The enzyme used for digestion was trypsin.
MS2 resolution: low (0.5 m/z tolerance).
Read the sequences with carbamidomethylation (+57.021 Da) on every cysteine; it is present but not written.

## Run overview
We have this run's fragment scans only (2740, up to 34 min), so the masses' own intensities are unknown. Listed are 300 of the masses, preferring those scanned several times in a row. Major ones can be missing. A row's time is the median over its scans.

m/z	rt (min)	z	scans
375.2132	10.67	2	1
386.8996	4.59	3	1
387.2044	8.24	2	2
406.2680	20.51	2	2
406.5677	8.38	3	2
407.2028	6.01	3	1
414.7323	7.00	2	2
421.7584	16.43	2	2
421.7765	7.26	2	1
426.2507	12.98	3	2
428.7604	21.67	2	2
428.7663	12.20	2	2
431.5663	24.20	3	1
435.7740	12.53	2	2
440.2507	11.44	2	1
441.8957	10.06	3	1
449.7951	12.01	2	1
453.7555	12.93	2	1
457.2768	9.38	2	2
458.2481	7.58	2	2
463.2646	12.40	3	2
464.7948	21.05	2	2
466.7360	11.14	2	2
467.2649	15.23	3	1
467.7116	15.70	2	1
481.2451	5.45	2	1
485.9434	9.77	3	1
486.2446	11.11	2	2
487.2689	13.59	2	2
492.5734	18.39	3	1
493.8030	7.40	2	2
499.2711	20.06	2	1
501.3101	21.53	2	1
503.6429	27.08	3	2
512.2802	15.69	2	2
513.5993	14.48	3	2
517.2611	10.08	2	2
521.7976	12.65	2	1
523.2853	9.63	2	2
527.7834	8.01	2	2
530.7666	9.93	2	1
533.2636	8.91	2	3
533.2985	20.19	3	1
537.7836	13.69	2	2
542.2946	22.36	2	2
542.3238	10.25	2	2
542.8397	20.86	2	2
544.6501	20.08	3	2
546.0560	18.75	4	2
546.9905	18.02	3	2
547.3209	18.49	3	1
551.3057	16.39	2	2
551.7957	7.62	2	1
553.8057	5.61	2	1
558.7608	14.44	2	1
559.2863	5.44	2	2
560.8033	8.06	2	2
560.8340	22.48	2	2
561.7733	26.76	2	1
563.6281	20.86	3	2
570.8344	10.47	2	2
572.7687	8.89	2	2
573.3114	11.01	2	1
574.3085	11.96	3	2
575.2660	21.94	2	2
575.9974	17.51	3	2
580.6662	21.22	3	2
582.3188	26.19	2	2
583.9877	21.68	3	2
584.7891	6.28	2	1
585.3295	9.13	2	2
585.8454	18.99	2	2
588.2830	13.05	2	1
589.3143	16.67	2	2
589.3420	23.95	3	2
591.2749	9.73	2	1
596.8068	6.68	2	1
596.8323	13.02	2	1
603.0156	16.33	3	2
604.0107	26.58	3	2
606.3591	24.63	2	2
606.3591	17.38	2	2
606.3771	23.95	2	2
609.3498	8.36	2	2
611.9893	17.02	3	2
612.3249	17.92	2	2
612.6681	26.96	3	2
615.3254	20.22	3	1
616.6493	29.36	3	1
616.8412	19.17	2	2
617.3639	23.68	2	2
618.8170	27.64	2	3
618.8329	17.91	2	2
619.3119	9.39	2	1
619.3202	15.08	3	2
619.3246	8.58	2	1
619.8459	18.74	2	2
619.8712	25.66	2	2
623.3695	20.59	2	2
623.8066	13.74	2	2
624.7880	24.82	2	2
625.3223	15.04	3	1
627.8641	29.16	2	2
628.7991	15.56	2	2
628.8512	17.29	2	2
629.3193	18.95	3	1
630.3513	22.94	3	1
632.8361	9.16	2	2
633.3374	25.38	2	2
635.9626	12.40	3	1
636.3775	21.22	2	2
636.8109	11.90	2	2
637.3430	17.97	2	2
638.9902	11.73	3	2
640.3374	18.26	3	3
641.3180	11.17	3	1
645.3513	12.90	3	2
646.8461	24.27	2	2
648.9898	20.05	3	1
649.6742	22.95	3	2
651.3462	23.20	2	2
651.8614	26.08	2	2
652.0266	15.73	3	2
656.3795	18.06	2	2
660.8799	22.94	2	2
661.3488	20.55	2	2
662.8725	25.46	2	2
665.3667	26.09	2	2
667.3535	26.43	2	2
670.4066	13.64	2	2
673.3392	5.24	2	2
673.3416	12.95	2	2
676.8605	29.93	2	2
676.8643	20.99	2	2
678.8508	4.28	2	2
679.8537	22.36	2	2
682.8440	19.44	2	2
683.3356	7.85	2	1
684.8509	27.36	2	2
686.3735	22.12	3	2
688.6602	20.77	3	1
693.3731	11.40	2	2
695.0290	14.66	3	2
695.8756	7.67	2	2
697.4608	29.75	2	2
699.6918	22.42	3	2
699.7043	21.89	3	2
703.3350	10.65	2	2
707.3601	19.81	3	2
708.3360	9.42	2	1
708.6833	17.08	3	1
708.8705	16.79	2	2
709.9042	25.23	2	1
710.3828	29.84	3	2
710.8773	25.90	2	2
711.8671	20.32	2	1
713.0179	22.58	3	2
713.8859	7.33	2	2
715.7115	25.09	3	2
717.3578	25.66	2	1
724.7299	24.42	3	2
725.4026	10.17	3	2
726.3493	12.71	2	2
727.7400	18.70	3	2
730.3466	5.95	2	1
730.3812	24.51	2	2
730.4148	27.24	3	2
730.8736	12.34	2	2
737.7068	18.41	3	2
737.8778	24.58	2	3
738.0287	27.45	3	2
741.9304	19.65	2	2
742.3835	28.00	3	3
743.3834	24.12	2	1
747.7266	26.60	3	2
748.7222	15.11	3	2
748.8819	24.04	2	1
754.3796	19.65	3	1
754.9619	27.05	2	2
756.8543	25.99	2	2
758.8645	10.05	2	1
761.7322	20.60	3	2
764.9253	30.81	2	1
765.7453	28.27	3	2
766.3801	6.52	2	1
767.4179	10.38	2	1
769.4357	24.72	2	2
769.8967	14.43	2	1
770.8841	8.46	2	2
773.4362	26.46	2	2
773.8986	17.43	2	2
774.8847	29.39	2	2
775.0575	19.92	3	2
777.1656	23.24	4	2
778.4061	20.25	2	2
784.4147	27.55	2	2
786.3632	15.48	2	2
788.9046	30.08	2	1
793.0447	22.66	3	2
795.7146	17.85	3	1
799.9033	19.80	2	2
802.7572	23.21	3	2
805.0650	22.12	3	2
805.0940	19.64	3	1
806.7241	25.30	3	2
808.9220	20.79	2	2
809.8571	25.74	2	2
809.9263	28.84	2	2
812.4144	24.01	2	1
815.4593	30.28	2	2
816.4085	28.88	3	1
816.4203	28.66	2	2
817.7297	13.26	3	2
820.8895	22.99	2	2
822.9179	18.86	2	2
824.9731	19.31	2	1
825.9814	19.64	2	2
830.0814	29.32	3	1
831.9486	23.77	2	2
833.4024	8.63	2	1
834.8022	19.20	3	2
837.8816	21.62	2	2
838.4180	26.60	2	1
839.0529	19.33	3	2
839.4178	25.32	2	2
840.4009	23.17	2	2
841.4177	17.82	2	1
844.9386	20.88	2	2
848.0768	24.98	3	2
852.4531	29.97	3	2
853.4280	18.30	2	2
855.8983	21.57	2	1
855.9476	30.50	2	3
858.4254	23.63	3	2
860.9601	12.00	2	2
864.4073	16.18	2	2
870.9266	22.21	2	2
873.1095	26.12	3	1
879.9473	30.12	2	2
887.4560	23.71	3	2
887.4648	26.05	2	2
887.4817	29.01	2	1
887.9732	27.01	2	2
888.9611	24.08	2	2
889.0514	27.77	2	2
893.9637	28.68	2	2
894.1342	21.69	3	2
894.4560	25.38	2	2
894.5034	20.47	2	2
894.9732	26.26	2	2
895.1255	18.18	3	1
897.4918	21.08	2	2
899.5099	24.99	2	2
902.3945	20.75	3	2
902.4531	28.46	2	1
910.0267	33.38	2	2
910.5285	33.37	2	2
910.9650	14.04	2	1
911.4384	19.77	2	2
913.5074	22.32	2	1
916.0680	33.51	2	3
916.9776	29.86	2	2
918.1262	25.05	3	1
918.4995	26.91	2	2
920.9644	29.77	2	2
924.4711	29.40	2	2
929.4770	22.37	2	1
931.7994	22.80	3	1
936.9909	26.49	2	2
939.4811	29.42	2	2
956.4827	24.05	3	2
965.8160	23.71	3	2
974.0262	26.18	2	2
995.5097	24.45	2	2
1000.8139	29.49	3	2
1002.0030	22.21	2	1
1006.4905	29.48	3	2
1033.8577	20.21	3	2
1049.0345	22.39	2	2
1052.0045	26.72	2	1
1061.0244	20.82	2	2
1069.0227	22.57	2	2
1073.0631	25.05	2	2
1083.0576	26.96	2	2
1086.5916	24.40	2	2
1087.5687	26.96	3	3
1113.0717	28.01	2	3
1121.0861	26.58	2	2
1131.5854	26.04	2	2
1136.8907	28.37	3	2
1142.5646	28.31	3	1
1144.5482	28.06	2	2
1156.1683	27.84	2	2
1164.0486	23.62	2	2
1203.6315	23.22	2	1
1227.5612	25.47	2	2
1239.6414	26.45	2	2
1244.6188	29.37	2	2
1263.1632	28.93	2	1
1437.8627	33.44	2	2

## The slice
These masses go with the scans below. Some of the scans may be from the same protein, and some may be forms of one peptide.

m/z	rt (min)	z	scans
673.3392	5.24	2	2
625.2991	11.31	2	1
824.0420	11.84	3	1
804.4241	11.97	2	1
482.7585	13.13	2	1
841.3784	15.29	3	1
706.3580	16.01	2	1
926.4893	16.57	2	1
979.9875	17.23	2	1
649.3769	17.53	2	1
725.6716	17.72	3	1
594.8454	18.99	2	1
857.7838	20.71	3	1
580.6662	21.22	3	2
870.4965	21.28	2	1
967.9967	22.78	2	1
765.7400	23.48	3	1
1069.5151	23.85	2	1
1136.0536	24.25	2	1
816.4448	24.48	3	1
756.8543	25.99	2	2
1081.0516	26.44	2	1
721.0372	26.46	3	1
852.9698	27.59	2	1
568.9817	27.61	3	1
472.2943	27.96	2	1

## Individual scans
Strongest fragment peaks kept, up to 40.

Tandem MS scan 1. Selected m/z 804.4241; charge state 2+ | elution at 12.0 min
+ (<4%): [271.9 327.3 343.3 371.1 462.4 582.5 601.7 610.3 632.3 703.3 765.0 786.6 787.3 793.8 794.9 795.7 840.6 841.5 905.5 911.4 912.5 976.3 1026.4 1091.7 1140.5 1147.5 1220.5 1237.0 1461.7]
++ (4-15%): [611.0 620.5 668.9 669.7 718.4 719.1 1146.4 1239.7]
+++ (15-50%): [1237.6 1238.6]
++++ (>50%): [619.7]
Assigned peaks:
632.3,y6
703.3,y7 +A
840.6,y8 +H
911.4,y9 +A
1237.6,y12 +PND
619.7,y12^2
668.9,y13^2 +V
718.4,y14^2 +V
271.9,b3 +GDV
371.1,b4 +V
976.3,b10
1146.4,b12 +AV
1461.7,b15 +TTL
841.5,y8+i
912.5,y9+i
1147.5,b12+i
1238.6,y12+i
Peptide: GDVVPNDAHAAVTTLK
Confidence: very strong

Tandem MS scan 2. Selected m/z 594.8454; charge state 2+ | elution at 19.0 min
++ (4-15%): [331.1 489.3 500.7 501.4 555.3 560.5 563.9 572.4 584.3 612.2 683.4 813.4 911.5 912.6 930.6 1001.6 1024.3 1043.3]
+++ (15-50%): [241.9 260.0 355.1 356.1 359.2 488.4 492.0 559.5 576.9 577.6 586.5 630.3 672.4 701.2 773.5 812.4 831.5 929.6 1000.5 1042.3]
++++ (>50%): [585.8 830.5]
Assigned peaks:
488.4,y4
559.5,y5 +A
672.4,y6 +I
773.5,y7 +T
830.5,y8 +G
1000.5,y10 +AV
500.7,y10^2
630.3,b7
701.2,b8 +A
1042.3,b11 +EVL
241.9,b3-H2O
612.2,b7-H2O
683.4,b8-H2O
331.1,a4
260.0,b3 or y2
359.2,b4 or y3
812.4,b9-H2O or y8-H2O
911.5,b10-H2O or y9-H2O
929.6,y9 or b10
585.8,p-H2O^2
560.5,y5+i
831.5,y8+i
1001.6,y10+i
1043.3,b11+i
Peptide: STAVGTIAEVLK
Confidence: very strong

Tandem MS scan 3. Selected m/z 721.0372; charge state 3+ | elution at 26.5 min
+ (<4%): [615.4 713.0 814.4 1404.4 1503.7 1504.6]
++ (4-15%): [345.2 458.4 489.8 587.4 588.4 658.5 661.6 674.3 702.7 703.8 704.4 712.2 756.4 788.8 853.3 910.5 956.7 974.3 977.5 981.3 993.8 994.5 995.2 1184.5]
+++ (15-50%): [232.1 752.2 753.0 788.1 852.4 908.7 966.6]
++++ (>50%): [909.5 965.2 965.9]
Assigned peaks:
232.1,y2 +GR
345.2,y3 +L
458.4,y4 +L
587.4,y5 +E
658.5,y6 +A
814.4,y8 +GV
977.5,y9 +Y
1184.5,b11
674.3,b12^2 +Y
1503.7,b14 +GV
752.2,b14^2
788.1,b15^2 +A
852.4,b16^2 +E
908.7,b17^2 +L
965.9,b18^2 +L
993.8,b19^2 +G
956.7,b18-H2O^2
588.4,y5+i
1504.6,b14+i
Peptide: IALEANDPTCVYGVAELLGR
Confidence: strong

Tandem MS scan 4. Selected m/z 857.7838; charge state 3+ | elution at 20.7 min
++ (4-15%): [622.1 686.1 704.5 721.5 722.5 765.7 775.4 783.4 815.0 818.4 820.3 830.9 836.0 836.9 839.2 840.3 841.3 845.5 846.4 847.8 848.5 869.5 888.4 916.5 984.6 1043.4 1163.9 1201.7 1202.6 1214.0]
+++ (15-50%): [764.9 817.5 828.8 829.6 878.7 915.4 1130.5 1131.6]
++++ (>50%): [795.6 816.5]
Assigned peaks:
816.5,y7
915.4,y8 +V
1043.4,y9 +Q
1130.5,y10 +S
1201.7,y11 +A
888.4,b7
622.1,b10^2 +QLL
686.1,b11^2 +Q
721.5,b12^2 +A
764.9,b13^2 +S
828.8,b14^2 +Q
878.7,b15^2 +V
984.6,b17^2 +PD
1163.9,b20^2 +TEQ
869.5,b15-H2O^2
817.5,y7+i
916.5,y8+i
1202.6,y11+i
Peptide: [+42.0106]-M[+15.9949]DKDKLVQLLQASQVPDTEQVK
Confidence: strong

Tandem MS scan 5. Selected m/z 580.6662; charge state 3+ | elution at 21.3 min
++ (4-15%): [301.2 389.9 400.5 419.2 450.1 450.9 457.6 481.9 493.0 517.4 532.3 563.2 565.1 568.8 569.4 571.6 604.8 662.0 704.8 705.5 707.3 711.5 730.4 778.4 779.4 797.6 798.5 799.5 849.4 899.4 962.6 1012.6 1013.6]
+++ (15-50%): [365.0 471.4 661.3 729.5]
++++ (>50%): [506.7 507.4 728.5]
Assigned peaks:
419.2,y4
532.3,y5 +I
728.5,y7 +PV
365.0,y7^2
799.5,y8 +A
400.5,y8^2
962.6,y9 +Y
481.9,y9^2
517.4,y10^2 +A
707.3,b6
778.4,b7 +A
389.9,b7^2
471.4,b8^2 +Y
1012.6,b9 +A
506.7,b9^2
604.8,b11^2 +PV
661.3,b12^2 +I
704.8,b13^2 +S
797.6,b15^2 +AN
711.5,y7-NH3
729.5,y7+i
779.4,b7+i
1013.6,b9+i
Peptide: IHFPLVAYAPVISANK
Confidence: very strong

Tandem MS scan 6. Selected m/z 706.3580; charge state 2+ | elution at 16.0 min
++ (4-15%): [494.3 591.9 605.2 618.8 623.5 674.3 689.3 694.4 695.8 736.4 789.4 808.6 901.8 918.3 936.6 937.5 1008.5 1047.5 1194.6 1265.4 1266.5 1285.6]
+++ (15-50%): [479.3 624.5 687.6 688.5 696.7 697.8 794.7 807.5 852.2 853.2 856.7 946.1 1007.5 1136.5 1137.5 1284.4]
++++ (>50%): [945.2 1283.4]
Assigned peaks:
494.3,y4
736.4,y6 +IE
807.5,y7 +A
936.6,y8 +E
1007.5,y9 +A
1136.5,y10 +E
1283.4,y11 +F
605.2,b5
789.4,b7 +AI
1047.5,b9 +EE
1194.6,b10 +F
697.8,p-H2O^2
808.6,y7+i
937.5,y8+i
1008.5,y9+i
1137.5,y10+i
1284.4,y11+i
Peptide: KFEAEAIEEFAK
Confidence: very strong

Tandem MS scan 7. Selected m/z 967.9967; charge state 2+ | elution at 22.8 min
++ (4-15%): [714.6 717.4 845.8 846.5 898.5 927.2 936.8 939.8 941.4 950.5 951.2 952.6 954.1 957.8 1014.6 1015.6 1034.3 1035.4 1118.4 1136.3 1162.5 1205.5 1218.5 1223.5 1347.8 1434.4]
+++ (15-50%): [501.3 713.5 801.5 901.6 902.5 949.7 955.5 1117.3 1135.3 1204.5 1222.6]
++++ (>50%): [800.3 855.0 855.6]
Assigned peaks:
501.3,y4
713.5,y6 +PD
800.3,y7 +S
901.6,y8 +T
1014.6,y9 +L
1218.5,y11 +GF
1347.8,y12 +E
855.0,y15^2 +PTY
717.4,b6
1034.3,b9 +GFL
1135.3,b10 +T
1222.6,b11 +S
1204.5,b11-H2O
714.6,y6+i
801.5,y7+i
902.5,y8+i
1015.6,y9+i
1136.3,b10+i
1205.5,b11-H2O+i
1223.5,b11+i
Peptide: LLPTYEGFLTSPDPTQR
Confidence: very strong

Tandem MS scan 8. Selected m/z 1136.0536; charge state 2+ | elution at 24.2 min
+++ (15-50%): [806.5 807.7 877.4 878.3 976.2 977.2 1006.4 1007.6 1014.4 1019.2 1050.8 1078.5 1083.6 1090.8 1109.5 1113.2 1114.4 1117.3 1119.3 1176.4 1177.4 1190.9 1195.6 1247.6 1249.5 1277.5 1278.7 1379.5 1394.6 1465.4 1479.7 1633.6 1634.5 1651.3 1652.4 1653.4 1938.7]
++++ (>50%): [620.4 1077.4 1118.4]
Assigned peaks:
620.4,y6
806.5,y7 +W
877.4,y8 +A
1006.4,y9 +E
1077.4,y10 +A
1277.5,y12 +SI
1479.7,y14 +TT
1050.8,y19^2
1394.6,b13
1465.4,b14 +A
1938.7,b18
976.2,b9-H2O
1176.4,b11-H2O
1177.4,b11-NH3
1247.6,b12-H2O
1633.6,b15-H2O
1078.5,y10+i
Peptide: AVCM[+15.9949]LSNTTSIAEAWSSLSVK
Confidence: very strong

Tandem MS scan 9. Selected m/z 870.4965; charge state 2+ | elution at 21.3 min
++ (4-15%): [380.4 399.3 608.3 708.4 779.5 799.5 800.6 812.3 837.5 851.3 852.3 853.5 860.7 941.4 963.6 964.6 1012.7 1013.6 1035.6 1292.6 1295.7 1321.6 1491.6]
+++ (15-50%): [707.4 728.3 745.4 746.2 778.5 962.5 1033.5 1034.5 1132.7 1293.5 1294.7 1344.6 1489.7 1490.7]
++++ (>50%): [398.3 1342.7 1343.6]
Same neutral mass as scan 5, in a different charge state and at about the same time. The peaks in common include scan 5's b6, b7, b9, y7, y8 and y9.
Assigned peaks:
728.3,y7
799.5,y8 +A
962.5,y9 +Y
1033.5,y10 +A
1132.7,y11 +V
1342.7,y13 +PL
1489.7,y14 +F
745.4,y14^2
398.3,b3 +IHF
608.3,b5 +PL
707.4,b6 +V
778.5,b7 +A
941.4,b8 +Y
1012.7,b9 +A
1321.6,b12 +PVI
399.3,b3+i
708.4,b6+i
779.5,b7+i
963.6,y9+i
1013.6,b9+i
1034.5,y10+i
1343.6,y13+i
1490.7,y14+i
Peptide: IHFPLVAYAPVISANK
Confidence: very strong

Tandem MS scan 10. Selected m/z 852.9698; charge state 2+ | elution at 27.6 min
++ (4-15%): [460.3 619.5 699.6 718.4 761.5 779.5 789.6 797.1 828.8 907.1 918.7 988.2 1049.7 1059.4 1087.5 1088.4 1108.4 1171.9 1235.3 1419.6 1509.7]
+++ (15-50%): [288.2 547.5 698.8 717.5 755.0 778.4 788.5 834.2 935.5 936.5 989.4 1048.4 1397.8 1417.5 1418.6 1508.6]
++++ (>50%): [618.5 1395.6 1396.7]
Assigned peaks:
288.2,y2 +IR
460.3,y4 +GD
547.5,y5 +S
618.5,y6 +A
717.5,y7 +V
788.5,y8 +A
935.5,y9 +F
1048.4,y10 +L
1395.6,y13 +PSY
698.8,y13^2
755.0,y14^2 +I
1087.5,b10
619.5,y6+i
718.4,y7+i
789.6,y8+i
936.5,y9+i
1396.7,y13+i
Peptide: VPIPSYLFAVASGDIR
Confidence: very strong

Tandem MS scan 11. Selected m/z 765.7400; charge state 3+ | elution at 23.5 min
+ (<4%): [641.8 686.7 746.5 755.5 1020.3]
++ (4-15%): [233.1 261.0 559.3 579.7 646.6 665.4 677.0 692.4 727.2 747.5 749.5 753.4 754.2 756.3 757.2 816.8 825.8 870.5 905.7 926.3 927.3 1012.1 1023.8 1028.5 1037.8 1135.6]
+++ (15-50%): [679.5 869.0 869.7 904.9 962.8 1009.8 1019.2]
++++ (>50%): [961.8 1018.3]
Assigned peaks:
926.3,y8
641.8,y11^2 +DKI
825.8,y15^2
869.0,y16^2 +S
579.7,y16^3
904.9,y17^2 +A
961.8,y18^2 +N
1018.3,y19^2 +I
261.0,b2 +FI
559.3,b5 +INA
756.3,b7-H2O
233.1,a2
927.3,y8+i
Peptide: FIINASQPAADKIFDVAAFEK
Confidence: strong

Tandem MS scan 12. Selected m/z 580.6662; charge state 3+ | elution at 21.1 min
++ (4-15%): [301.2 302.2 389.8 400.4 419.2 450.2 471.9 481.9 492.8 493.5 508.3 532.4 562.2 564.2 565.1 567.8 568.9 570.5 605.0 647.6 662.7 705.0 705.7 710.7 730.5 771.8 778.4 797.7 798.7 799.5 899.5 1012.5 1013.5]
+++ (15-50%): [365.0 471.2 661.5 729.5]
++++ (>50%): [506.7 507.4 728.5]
The same precursor as scan 5 and at about the same time. Recurring here: that scan's b15^2, y4, y5, y7, y7^2, y8, y8^2 and y9^2.
Assigned peaks:
419.2,y4
532.4,y5 +I
728.5,y7 +PV
365.0,y7^2
799.5,y8 +A
400.4,y8^2
481.9,y9^2 +Y
778.4,b7
389.8,b7^2
471.2,b8^2 +Y
1012.5,b9 +A
506.7,b9^2
605.0,b11^2 +PV
661.5,b12^2 +I
705.0,b13^2 +S
797.7,b15^2 +AN
729.5,y7+i
1013.5,b9+i
Peptide: IHFPLVAYAPVISANK
Confidence: strong

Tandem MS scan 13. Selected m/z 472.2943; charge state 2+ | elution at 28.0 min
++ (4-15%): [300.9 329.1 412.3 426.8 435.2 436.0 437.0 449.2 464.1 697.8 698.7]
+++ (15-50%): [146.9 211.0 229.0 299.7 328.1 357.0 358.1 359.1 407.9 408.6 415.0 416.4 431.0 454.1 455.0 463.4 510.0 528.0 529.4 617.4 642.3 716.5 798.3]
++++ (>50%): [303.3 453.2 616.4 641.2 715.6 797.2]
Assigned peaks:
146.9,y1 +K
303.3,y3 +GV
416.4,y4 +L
529.4,y5 +L
616.4,y6 +S
715.6,y7 +V
407.9,y8^2 +V
229.0,b2 +[+42.0106]-SV
328.1,b3 +V
415.0,b4 +S
641.2,b6 +LL
211.0,b2-H2O
463.4,p-H2O^2
617.4,y6+i
642.3,b6+i
716.5,y7+i
Peptide: [+42.0106]-SVVSLLGVK
Confidence: very strong

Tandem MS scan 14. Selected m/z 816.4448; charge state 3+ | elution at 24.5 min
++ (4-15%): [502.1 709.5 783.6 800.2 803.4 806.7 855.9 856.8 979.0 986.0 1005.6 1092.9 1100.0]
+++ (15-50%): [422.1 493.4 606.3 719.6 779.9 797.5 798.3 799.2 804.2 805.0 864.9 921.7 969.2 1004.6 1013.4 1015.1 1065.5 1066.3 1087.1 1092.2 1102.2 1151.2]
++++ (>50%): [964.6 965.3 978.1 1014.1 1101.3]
Assigned peaks:
422.1,y3 +FQK
493.4,y4 +A
606.3,y5 +L
719.6,y6 +L
1004.6,y9 +DAV
964.6,y18^2
1065.5,y20^2 +TT
1101.3,y21^2 +A
783.6,y22^3 +F
779.9,b15^2
864.9,b17^2 +AV
921.7,b18^2 +L
978.1,b19^2 +L
1087.1,b21^2 +AF
1151.2,b22^2 +Q
969.2,b19-H2O^2
502.1,y14^3 or b5-H2O
1005.6,y9+i
Peptide: VFATTPDVIGKDQADAVLLAFQK
Confidence: very strong

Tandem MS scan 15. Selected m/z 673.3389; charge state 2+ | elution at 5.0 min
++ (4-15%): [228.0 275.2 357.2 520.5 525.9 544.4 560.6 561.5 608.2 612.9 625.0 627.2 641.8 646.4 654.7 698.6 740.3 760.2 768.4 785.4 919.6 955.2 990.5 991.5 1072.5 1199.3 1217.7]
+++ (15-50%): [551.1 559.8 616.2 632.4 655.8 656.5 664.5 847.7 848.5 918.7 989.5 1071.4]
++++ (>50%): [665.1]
Assigned peaks:
275.2,y2 +KK
632.4,y6
989.5,y10
559.8,y11^2 +E
616.2,y12^2 +L
357.2,b3 +NLE
785.4,b8
1071.4,b11 +GND
544.4,y5-NH3
768.4,b8-NH3
664.5,p-H2O^2
990.5,y10+i
1072.5,b11+i
Peptide: NLEAASQAGNDKK
Confidence: very strong

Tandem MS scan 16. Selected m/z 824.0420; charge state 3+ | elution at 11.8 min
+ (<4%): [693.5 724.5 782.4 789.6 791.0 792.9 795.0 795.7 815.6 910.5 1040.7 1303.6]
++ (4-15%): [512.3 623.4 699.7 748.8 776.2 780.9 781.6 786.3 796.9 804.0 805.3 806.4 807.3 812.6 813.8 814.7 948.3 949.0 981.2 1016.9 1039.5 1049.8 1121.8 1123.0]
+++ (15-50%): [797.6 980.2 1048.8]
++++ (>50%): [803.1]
Assigned peaks:
724.5,y6
910.5,y8 +DA
1039.5,y9 +E
980.2,y17^2
1048.8,y18^2 +H
699.7,y18^3
748.8,y19^3 +F
512.3,b4
1303.6,b11
780.9,b13^2 +KE
1040.7,y9+i
Peptide: NLFHPEM[+15.9949]M[+15.9949]ITGKEDASNNYAR
Confidence: very strong

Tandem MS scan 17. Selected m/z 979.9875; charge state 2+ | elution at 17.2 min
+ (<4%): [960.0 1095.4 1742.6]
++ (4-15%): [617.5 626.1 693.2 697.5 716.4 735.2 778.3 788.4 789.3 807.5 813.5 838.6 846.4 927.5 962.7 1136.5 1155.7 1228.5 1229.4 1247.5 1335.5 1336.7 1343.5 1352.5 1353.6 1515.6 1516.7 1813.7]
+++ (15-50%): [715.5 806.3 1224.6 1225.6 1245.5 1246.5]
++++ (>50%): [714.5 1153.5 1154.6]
Assigned peaks:
617.5,y6
714.5,y7 +P
813.5,y8 +V
927.5,y9 +N
1153.5,y11 +PE
1224.6,y12 +A
1352.5,y13 +Q
1515.6,y14 +Y
838.6,y15^2 +C
735.2,b6
806.3,b7 +A
1245.5,b11
1136.5,y11-NH3
1335.5,y13-NH3
788.4,b7-H2O
1228.5,b11-NH3
778.3,a7
715.5,y7+i
1154.6,y11+i
1225.6,y12+i
1229.4,b11-NH3+i
1246.5,b11+i
1336.7,y13-NH3+i
1353.6,y13+i
1516.7,y14+i
Peptide: IGICYQAPENVPNGDLAK
Confidence: very strong

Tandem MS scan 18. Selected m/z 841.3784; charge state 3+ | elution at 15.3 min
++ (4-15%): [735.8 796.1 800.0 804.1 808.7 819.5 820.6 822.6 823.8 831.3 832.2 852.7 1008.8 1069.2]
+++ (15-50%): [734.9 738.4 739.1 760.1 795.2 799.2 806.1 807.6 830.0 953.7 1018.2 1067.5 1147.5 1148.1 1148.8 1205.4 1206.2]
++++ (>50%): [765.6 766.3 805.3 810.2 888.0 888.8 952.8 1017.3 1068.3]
Assigned peaks:
738.4,y13^2
795.2,y14^2 +L
852.7,y15^2 +D
888.0,y16^2 +A
952.8,y17^2 +E
1017.3,y18^2 +E
1067.5,y19^2 +T
1147.5,y20^2 +C
765.6,y20^3
1205.4,y21^2 +D
819.5,b7
Peptide: IDCTEEADLCQSHGVEGYPTLK
Confidence: very strong

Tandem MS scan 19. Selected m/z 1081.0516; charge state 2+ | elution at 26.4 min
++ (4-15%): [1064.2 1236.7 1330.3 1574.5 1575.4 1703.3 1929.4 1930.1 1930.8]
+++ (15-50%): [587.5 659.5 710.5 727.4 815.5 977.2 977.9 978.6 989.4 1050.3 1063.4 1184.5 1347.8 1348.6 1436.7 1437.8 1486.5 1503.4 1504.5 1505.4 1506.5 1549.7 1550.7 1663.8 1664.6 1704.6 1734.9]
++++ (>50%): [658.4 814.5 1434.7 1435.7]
Same neutral mass as scan 3, at another charge and at about the same time. The peaks in common include that scan's b11, y5, y6, y8 and y9.
Assigned peaks:
587.5,y5
658.4,y6 +A
814.5,y8 +GV
977.9,y9 +Y
1236.7,y11 +CV
1434.7,y13 +PT
1549.7,y14 +D
1663.8,y15 +N
1734.9,y16 +A
989.4,y18^2 +LE
727.4,b7
1184.5,b11
1347.8,b12 +Y
1930.1,b18
710.5,b7-NH3
659.5,y6+i
815.5,y8+i
1435.7,y13+i
1550.7,y14+i
Peptide: IALEANDPTCVYGVAELLGR
Confidence: very strong

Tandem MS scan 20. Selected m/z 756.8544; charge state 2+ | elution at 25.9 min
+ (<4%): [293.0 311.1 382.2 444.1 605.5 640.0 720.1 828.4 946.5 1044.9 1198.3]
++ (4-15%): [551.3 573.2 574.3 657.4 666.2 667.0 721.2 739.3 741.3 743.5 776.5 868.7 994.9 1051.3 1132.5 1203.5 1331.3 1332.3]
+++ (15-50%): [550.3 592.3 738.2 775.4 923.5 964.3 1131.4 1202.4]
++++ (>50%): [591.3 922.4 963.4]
Assigned peaks: none
Peptide: unidentified

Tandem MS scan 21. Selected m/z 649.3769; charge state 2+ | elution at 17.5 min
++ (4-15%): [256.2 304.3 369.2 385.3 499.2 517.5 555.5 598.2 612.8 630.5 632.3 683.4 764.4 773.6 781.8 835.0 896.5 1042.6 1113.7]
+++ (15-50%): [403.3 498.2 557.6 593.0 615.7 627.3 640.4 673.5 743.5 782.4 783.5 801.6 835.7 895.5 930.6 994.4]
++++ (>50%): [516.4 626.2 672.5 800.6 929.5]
Assigned peaks:
304.3,y2 +ER
403.3,y3 +V
516.4,y4 +I
672.5,y6 +GV
743.5,y7 +A
800.6,y8 +G
929.5,y9 +E
1042.6,y10 +L
1113.7,y11 +A
557.6,y11^2
593.0,y12^2 +A
256.2,b3 +IAA
369.2,b4 +L
498.2,b5 +E
555.5,b6 +G
626.2,b7 +A
683.4,b8 +G
782.4,b9 +V
895.5,b10 +I
385.3,y3-H2O
764.4,b9-H2O
640.4,p-H2O^2
499.2,b5+i
517.5,y4+i
627.3,b7+i
673.5,y6+i
783.5,b9+i
801.6,y8+i
896.5,b10+i
930.6,y9+i
Peptide: IAALEGAGVIVER
Confidence: very strong

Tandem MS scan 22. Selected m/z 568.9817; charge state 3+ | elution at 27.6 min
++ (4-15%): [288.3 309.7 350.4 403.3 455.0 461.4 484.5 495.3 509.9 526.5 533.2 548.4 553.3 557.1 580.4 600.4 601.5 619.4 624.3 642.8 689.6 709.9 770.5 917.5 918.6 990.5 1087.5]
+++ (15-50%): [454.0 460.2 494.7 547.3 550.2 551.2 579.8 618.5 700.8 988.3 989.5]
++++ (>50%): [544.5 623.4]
The same neutral mass as scan 10, in a different charge state and at about the same time. Recurring here: that scan's b10, y2, y4, y5 and y6.
Assigned peaks:
288.3,y2 +IR
403.3,y3 +D
460.2,y4 +G
547.3,y5 +S
618.5,y6 +A
309.7,y6^2
770.5,b7
917.5,b8 +F
494.7,b9^2 +A
1087.5,b10 +V
544.5,b10^2
579.8,b11^2 +A
623.4,b12^2 +S
600.4,y6-H2O
689.6,y13-H2O^2
642.8,b13-H2O^2
461.4,y4+i
548.4,y5+i
601.5,y6-H2O+i
619.4,y6+i
918.6,b8+i
Peptide: VPIPSYLFAVASGDIR
Confidence: very strong

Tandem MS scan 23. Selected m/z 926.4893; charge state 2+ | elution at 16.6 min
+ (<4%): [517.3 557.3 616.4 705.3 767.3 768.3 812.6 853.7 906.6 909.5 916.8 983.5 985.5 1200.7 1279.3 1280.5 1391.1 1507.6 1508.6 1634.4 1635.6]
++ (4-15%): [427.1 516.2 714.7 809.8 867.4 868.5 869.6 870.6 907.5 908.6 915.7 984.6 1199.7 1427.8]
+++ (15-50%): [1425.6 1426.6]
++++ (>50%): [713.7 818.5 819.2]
Assigned peaks:
616.4,y6
812.6,y8 +PV
869.6,y9 +G
984.6,y10 +D
1199.7,y12 +SQ
1425.6,y14 +PE
713.7,y14^2
818.5,y16^2 +PI
427.1,b4
983.5,b9
870.6,y9+i
985.5,y10+i
1200.7,y12+i
1426.6,y14+i
Peptide: SEPIPESQDGPVTVVVAK
Confidence: very strong

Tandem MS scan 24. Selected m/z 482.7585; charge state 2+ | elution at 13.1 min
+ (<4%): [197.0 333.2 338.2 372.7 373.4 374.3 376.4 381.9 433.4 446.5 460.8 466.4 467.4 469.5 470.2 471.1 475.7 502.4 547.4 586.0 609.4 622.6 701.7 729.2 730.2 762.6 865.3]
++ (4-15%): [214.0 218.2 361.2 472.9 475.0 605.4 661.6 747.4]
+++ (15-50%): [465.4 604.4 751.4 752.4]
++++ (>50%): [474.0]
Assigned peaks:
218.2,y2 +AK
547.4,y5 +TID
604.4,y6 +G
751.4,y7 +F
376.4,y7^2
433.4,y8^2 +N
214.0,b2 +VN
361.2,b3 +F
747.4,b7
197.0,b2-NH3
502.4,b5-NH3
729.2,b7-H2O
474.0,p-H2O^2
605.4,y6+i
752.4,y7+i
Peptide: VNFGTIDAK
Confidence: very strong

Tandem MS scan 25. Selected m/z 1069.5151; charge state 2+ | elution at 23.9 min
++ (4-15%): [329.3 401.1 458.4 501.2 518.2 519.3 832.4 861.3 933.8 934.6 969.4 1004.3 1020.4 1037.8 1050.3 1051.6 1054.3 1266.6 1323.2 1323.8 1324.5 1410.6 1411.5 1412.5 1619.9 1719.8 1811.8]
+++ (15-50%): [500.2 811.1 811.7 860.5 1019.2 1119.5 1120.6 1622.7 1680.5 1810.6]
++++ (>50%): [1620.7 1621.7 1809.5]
Assigned peaks: none
Peptide: none found

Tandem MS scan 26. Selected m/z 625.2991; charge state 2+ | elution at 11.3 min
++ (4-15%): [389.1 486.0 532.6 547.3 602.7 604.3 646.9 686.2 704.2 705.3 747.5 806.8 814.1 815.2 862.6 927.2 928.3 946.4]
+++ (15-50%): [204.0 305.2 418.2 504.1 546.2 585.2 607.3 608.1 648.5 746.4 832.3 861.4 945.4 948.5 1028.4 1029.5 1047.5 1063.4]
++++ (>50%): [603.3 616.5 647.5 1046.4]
Assigned peaks:
204.0,y2 +GK
305.2,y3 +T
418.2,y4 +L
546.2,y5 +Q
647.5,y6 +T
746.4,y7 +V
861.4,y8 +D
948.5,y9 +S
1063.4,y10 +D
389.1,b4
504.1,b5 +D
603.3,b6 +V
704.2,b7 +T
832.3,b8 +Q
945.4,b9 +L
1046.4,b10 +T
585.2,b6-H2O
686.2,b7-H2O
1028.4,b10-H2O
616.5,p-H2O^2
547.3,y5+i
604.3,b6+i
648.5,y6+i
705.3,b7+i
747.5,y7+i
862.6,y8+i
946.4,b9+i
1047.5,b10+i
Peptide: ADDSDVTQLTGK
Confidence: very strong

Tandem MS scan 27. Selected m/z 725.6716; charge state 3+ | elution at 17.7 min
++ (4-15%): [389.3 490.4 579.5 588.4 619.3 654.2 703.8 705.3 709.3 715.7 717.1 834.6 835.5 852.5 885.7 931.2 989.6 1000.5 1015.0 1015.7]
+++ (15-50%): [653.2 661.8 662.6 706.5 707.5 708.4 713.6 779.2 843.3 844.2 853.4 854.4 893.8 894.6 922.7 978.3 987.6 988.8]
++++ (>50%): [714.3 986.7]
Assigned peaks:
389.3,y4
490.4,y5 +T
619.3,y6 +E
706.5,y7 +S
853.4,y8 +F
1000.5,y9 +F
588.4,b11^2
661.8,b12^2 +F
779.2,b14^2 +FS
843.3,b15^2 +E
922.7,b17^2 +TG
986.7,b18^2 +Q
835.5,y8-H2O
579.5,b11-H2O^2
834.6,b15-H2O^2
1015.0,b19^2 or y19-H2O^2
707.5,y7+i
854.4,y8+i
Peptide: KAQDPDQGFSTFFSETGQGK
Confidence: very strong

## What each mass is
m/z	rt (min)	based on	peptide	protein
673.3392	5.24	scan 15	NLEAASQAGNDKK	Karyopherin Kap123 (A0A168JR29)
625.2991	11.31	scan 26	ADDSDVTQLTGK	Protein disulfide-isomerase (A0A162KUP8)
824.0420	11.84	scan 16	NLFHPEM[+15.9949]M[+15.9949]ITGKEDASNNYAR	Tubulin alpha chain (A0A168IG76)
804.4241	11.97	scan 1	GDVVPNDAHAAVTTLK	Tubulin alpha chain (A0A168IG76)
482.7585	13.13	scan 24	VNFGTIDAK	Protein disulfide-isomerase (A0A162KUP8)
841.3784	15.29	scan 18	IDCTEEADLCQSHGVEGYPTLK	Protein disulfide-isomerase (A0A162KUP8)
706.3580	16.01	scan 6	KFEAEAIEEFAK	Protein disulfide-isomerase (A0A162KUP8)
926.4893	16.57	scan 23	SEPIPESQDGPVTVVVAK	Protein disulfide-isomerase (A0A162KUP8)
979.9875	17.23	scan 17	IGICYQAPENVPNGDLAK	Tubulin alpha chain (A0A168IG76)
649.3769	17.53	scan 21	IAALEGAGVIVER	Succinate--CoA ligase [ADP-forming] subunit alpha, mitochondrial (A0A162KVP5)
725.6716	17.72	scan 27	KAQDPDQGFSTFFSETGQGK	Tubulin alpha chain (A0A168IG76)
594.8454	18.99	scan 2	STAVGTIAEVLK	Karyopherin Kap123 (A0A168JR29)
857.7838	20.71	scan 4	[+42.0106]-M[+15.9949]DKDKLVQLLQASQVPDTEQVK	Karyopherin Kap123 (A0A168JR29)
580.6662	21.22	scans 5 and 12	IHFPLVAYAPVISANK	Tubulin alpha chain (A0A168IG76)
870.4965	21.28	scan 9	IHFPLVAYAPVISANK	Tubulin alpha chain (A0A168IG76)
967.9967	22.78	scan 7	LLPTYEGFLTSPDPTQR	Armadillo-type fold domain containing protein (A0A168KN77)
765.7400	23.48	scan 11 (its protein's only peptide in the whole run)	FIINASQPAADKIFDVAAFEK	60S ribosomal protein L22 (A0A168JCS8) (rests on one peptide)
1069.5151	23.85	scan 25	no label	-
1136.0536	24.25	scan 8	AVCM[+15.9949]LSNTTSIAEAWSSLSVK	Tubulin alpha chain (A0A168IG76)
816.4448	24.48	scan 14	VFATTPDVIGKDQADAVLLAFQK	Armadillo-type fold domain containing protein (A0A168KN77)
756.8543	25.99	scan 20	no label	-
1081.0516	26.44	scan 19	IALEANDPTCVYGVAELLGR	Leukotriene A4 hydrolase (A0A168JHY7)
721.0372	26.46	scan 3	IALEANDPTCVYGVAELLGR	Leukotriene A4 hydrolase (A0A168JHY7)
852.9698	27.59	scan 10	VPIPSYLFAVASGDIR	Leukotriene A4 hydrolase (A0A168JHY7)
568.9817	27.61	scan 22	VPIPSYLFAVASGDIR	Leukotriene A4 hydrolase (A0A168JHY7)
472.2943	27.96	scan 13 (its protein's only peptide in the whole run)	[+42.0106]-SVVSLLGVK	Histone chaperone (A0A168KSE5) (rests on one peptide)

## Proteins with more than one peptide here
- Scans 1, 5, 8, 9, 12, 16, 17 and 27: 6 peptides of Tubulin alpha chain (LEL_02719, A0A168IG76, Akanthomyces lecanii). These scans cover residues 41-60, 85-105, 265-280, 321-336, 353-370 and 374-394 of its 449 residues.
- Scans 2, 4 and 15: 3 peptides of Karyopherin Kap123 (LEL_00309, A0A168JR29, Akanthomyces lecanii). These scans cover residues 1-22, 434-446 and 901-912 of its 1100 residues.
- Scans 3, 10, 19 and 22: 2 peptides of Leukotriene A4 hydrolase (LEL_00005, A0A168JHY7, Akanthomyces lecanii). These scans cover residues 246-261 and 592-611 of its 658 residues.
- Scans 6, 18, 23, 24 and 26: 5 peptides of Protein disulfide-isomerase (LEL_03524, A0A162KUP8, Akanthomyces lecanii). These scans cover residues 21-32, 80-101, 216-227, 281-289 and 350-367 of its 506 residues.
- Scans 7 and 14: 2 peptides of Armadillo-type fold domain containing protein (LEL_01465, A0A168KN77, Akanthomyces lecanii). These scans cover residues 163-185 and 869-885 of its 1095 residues.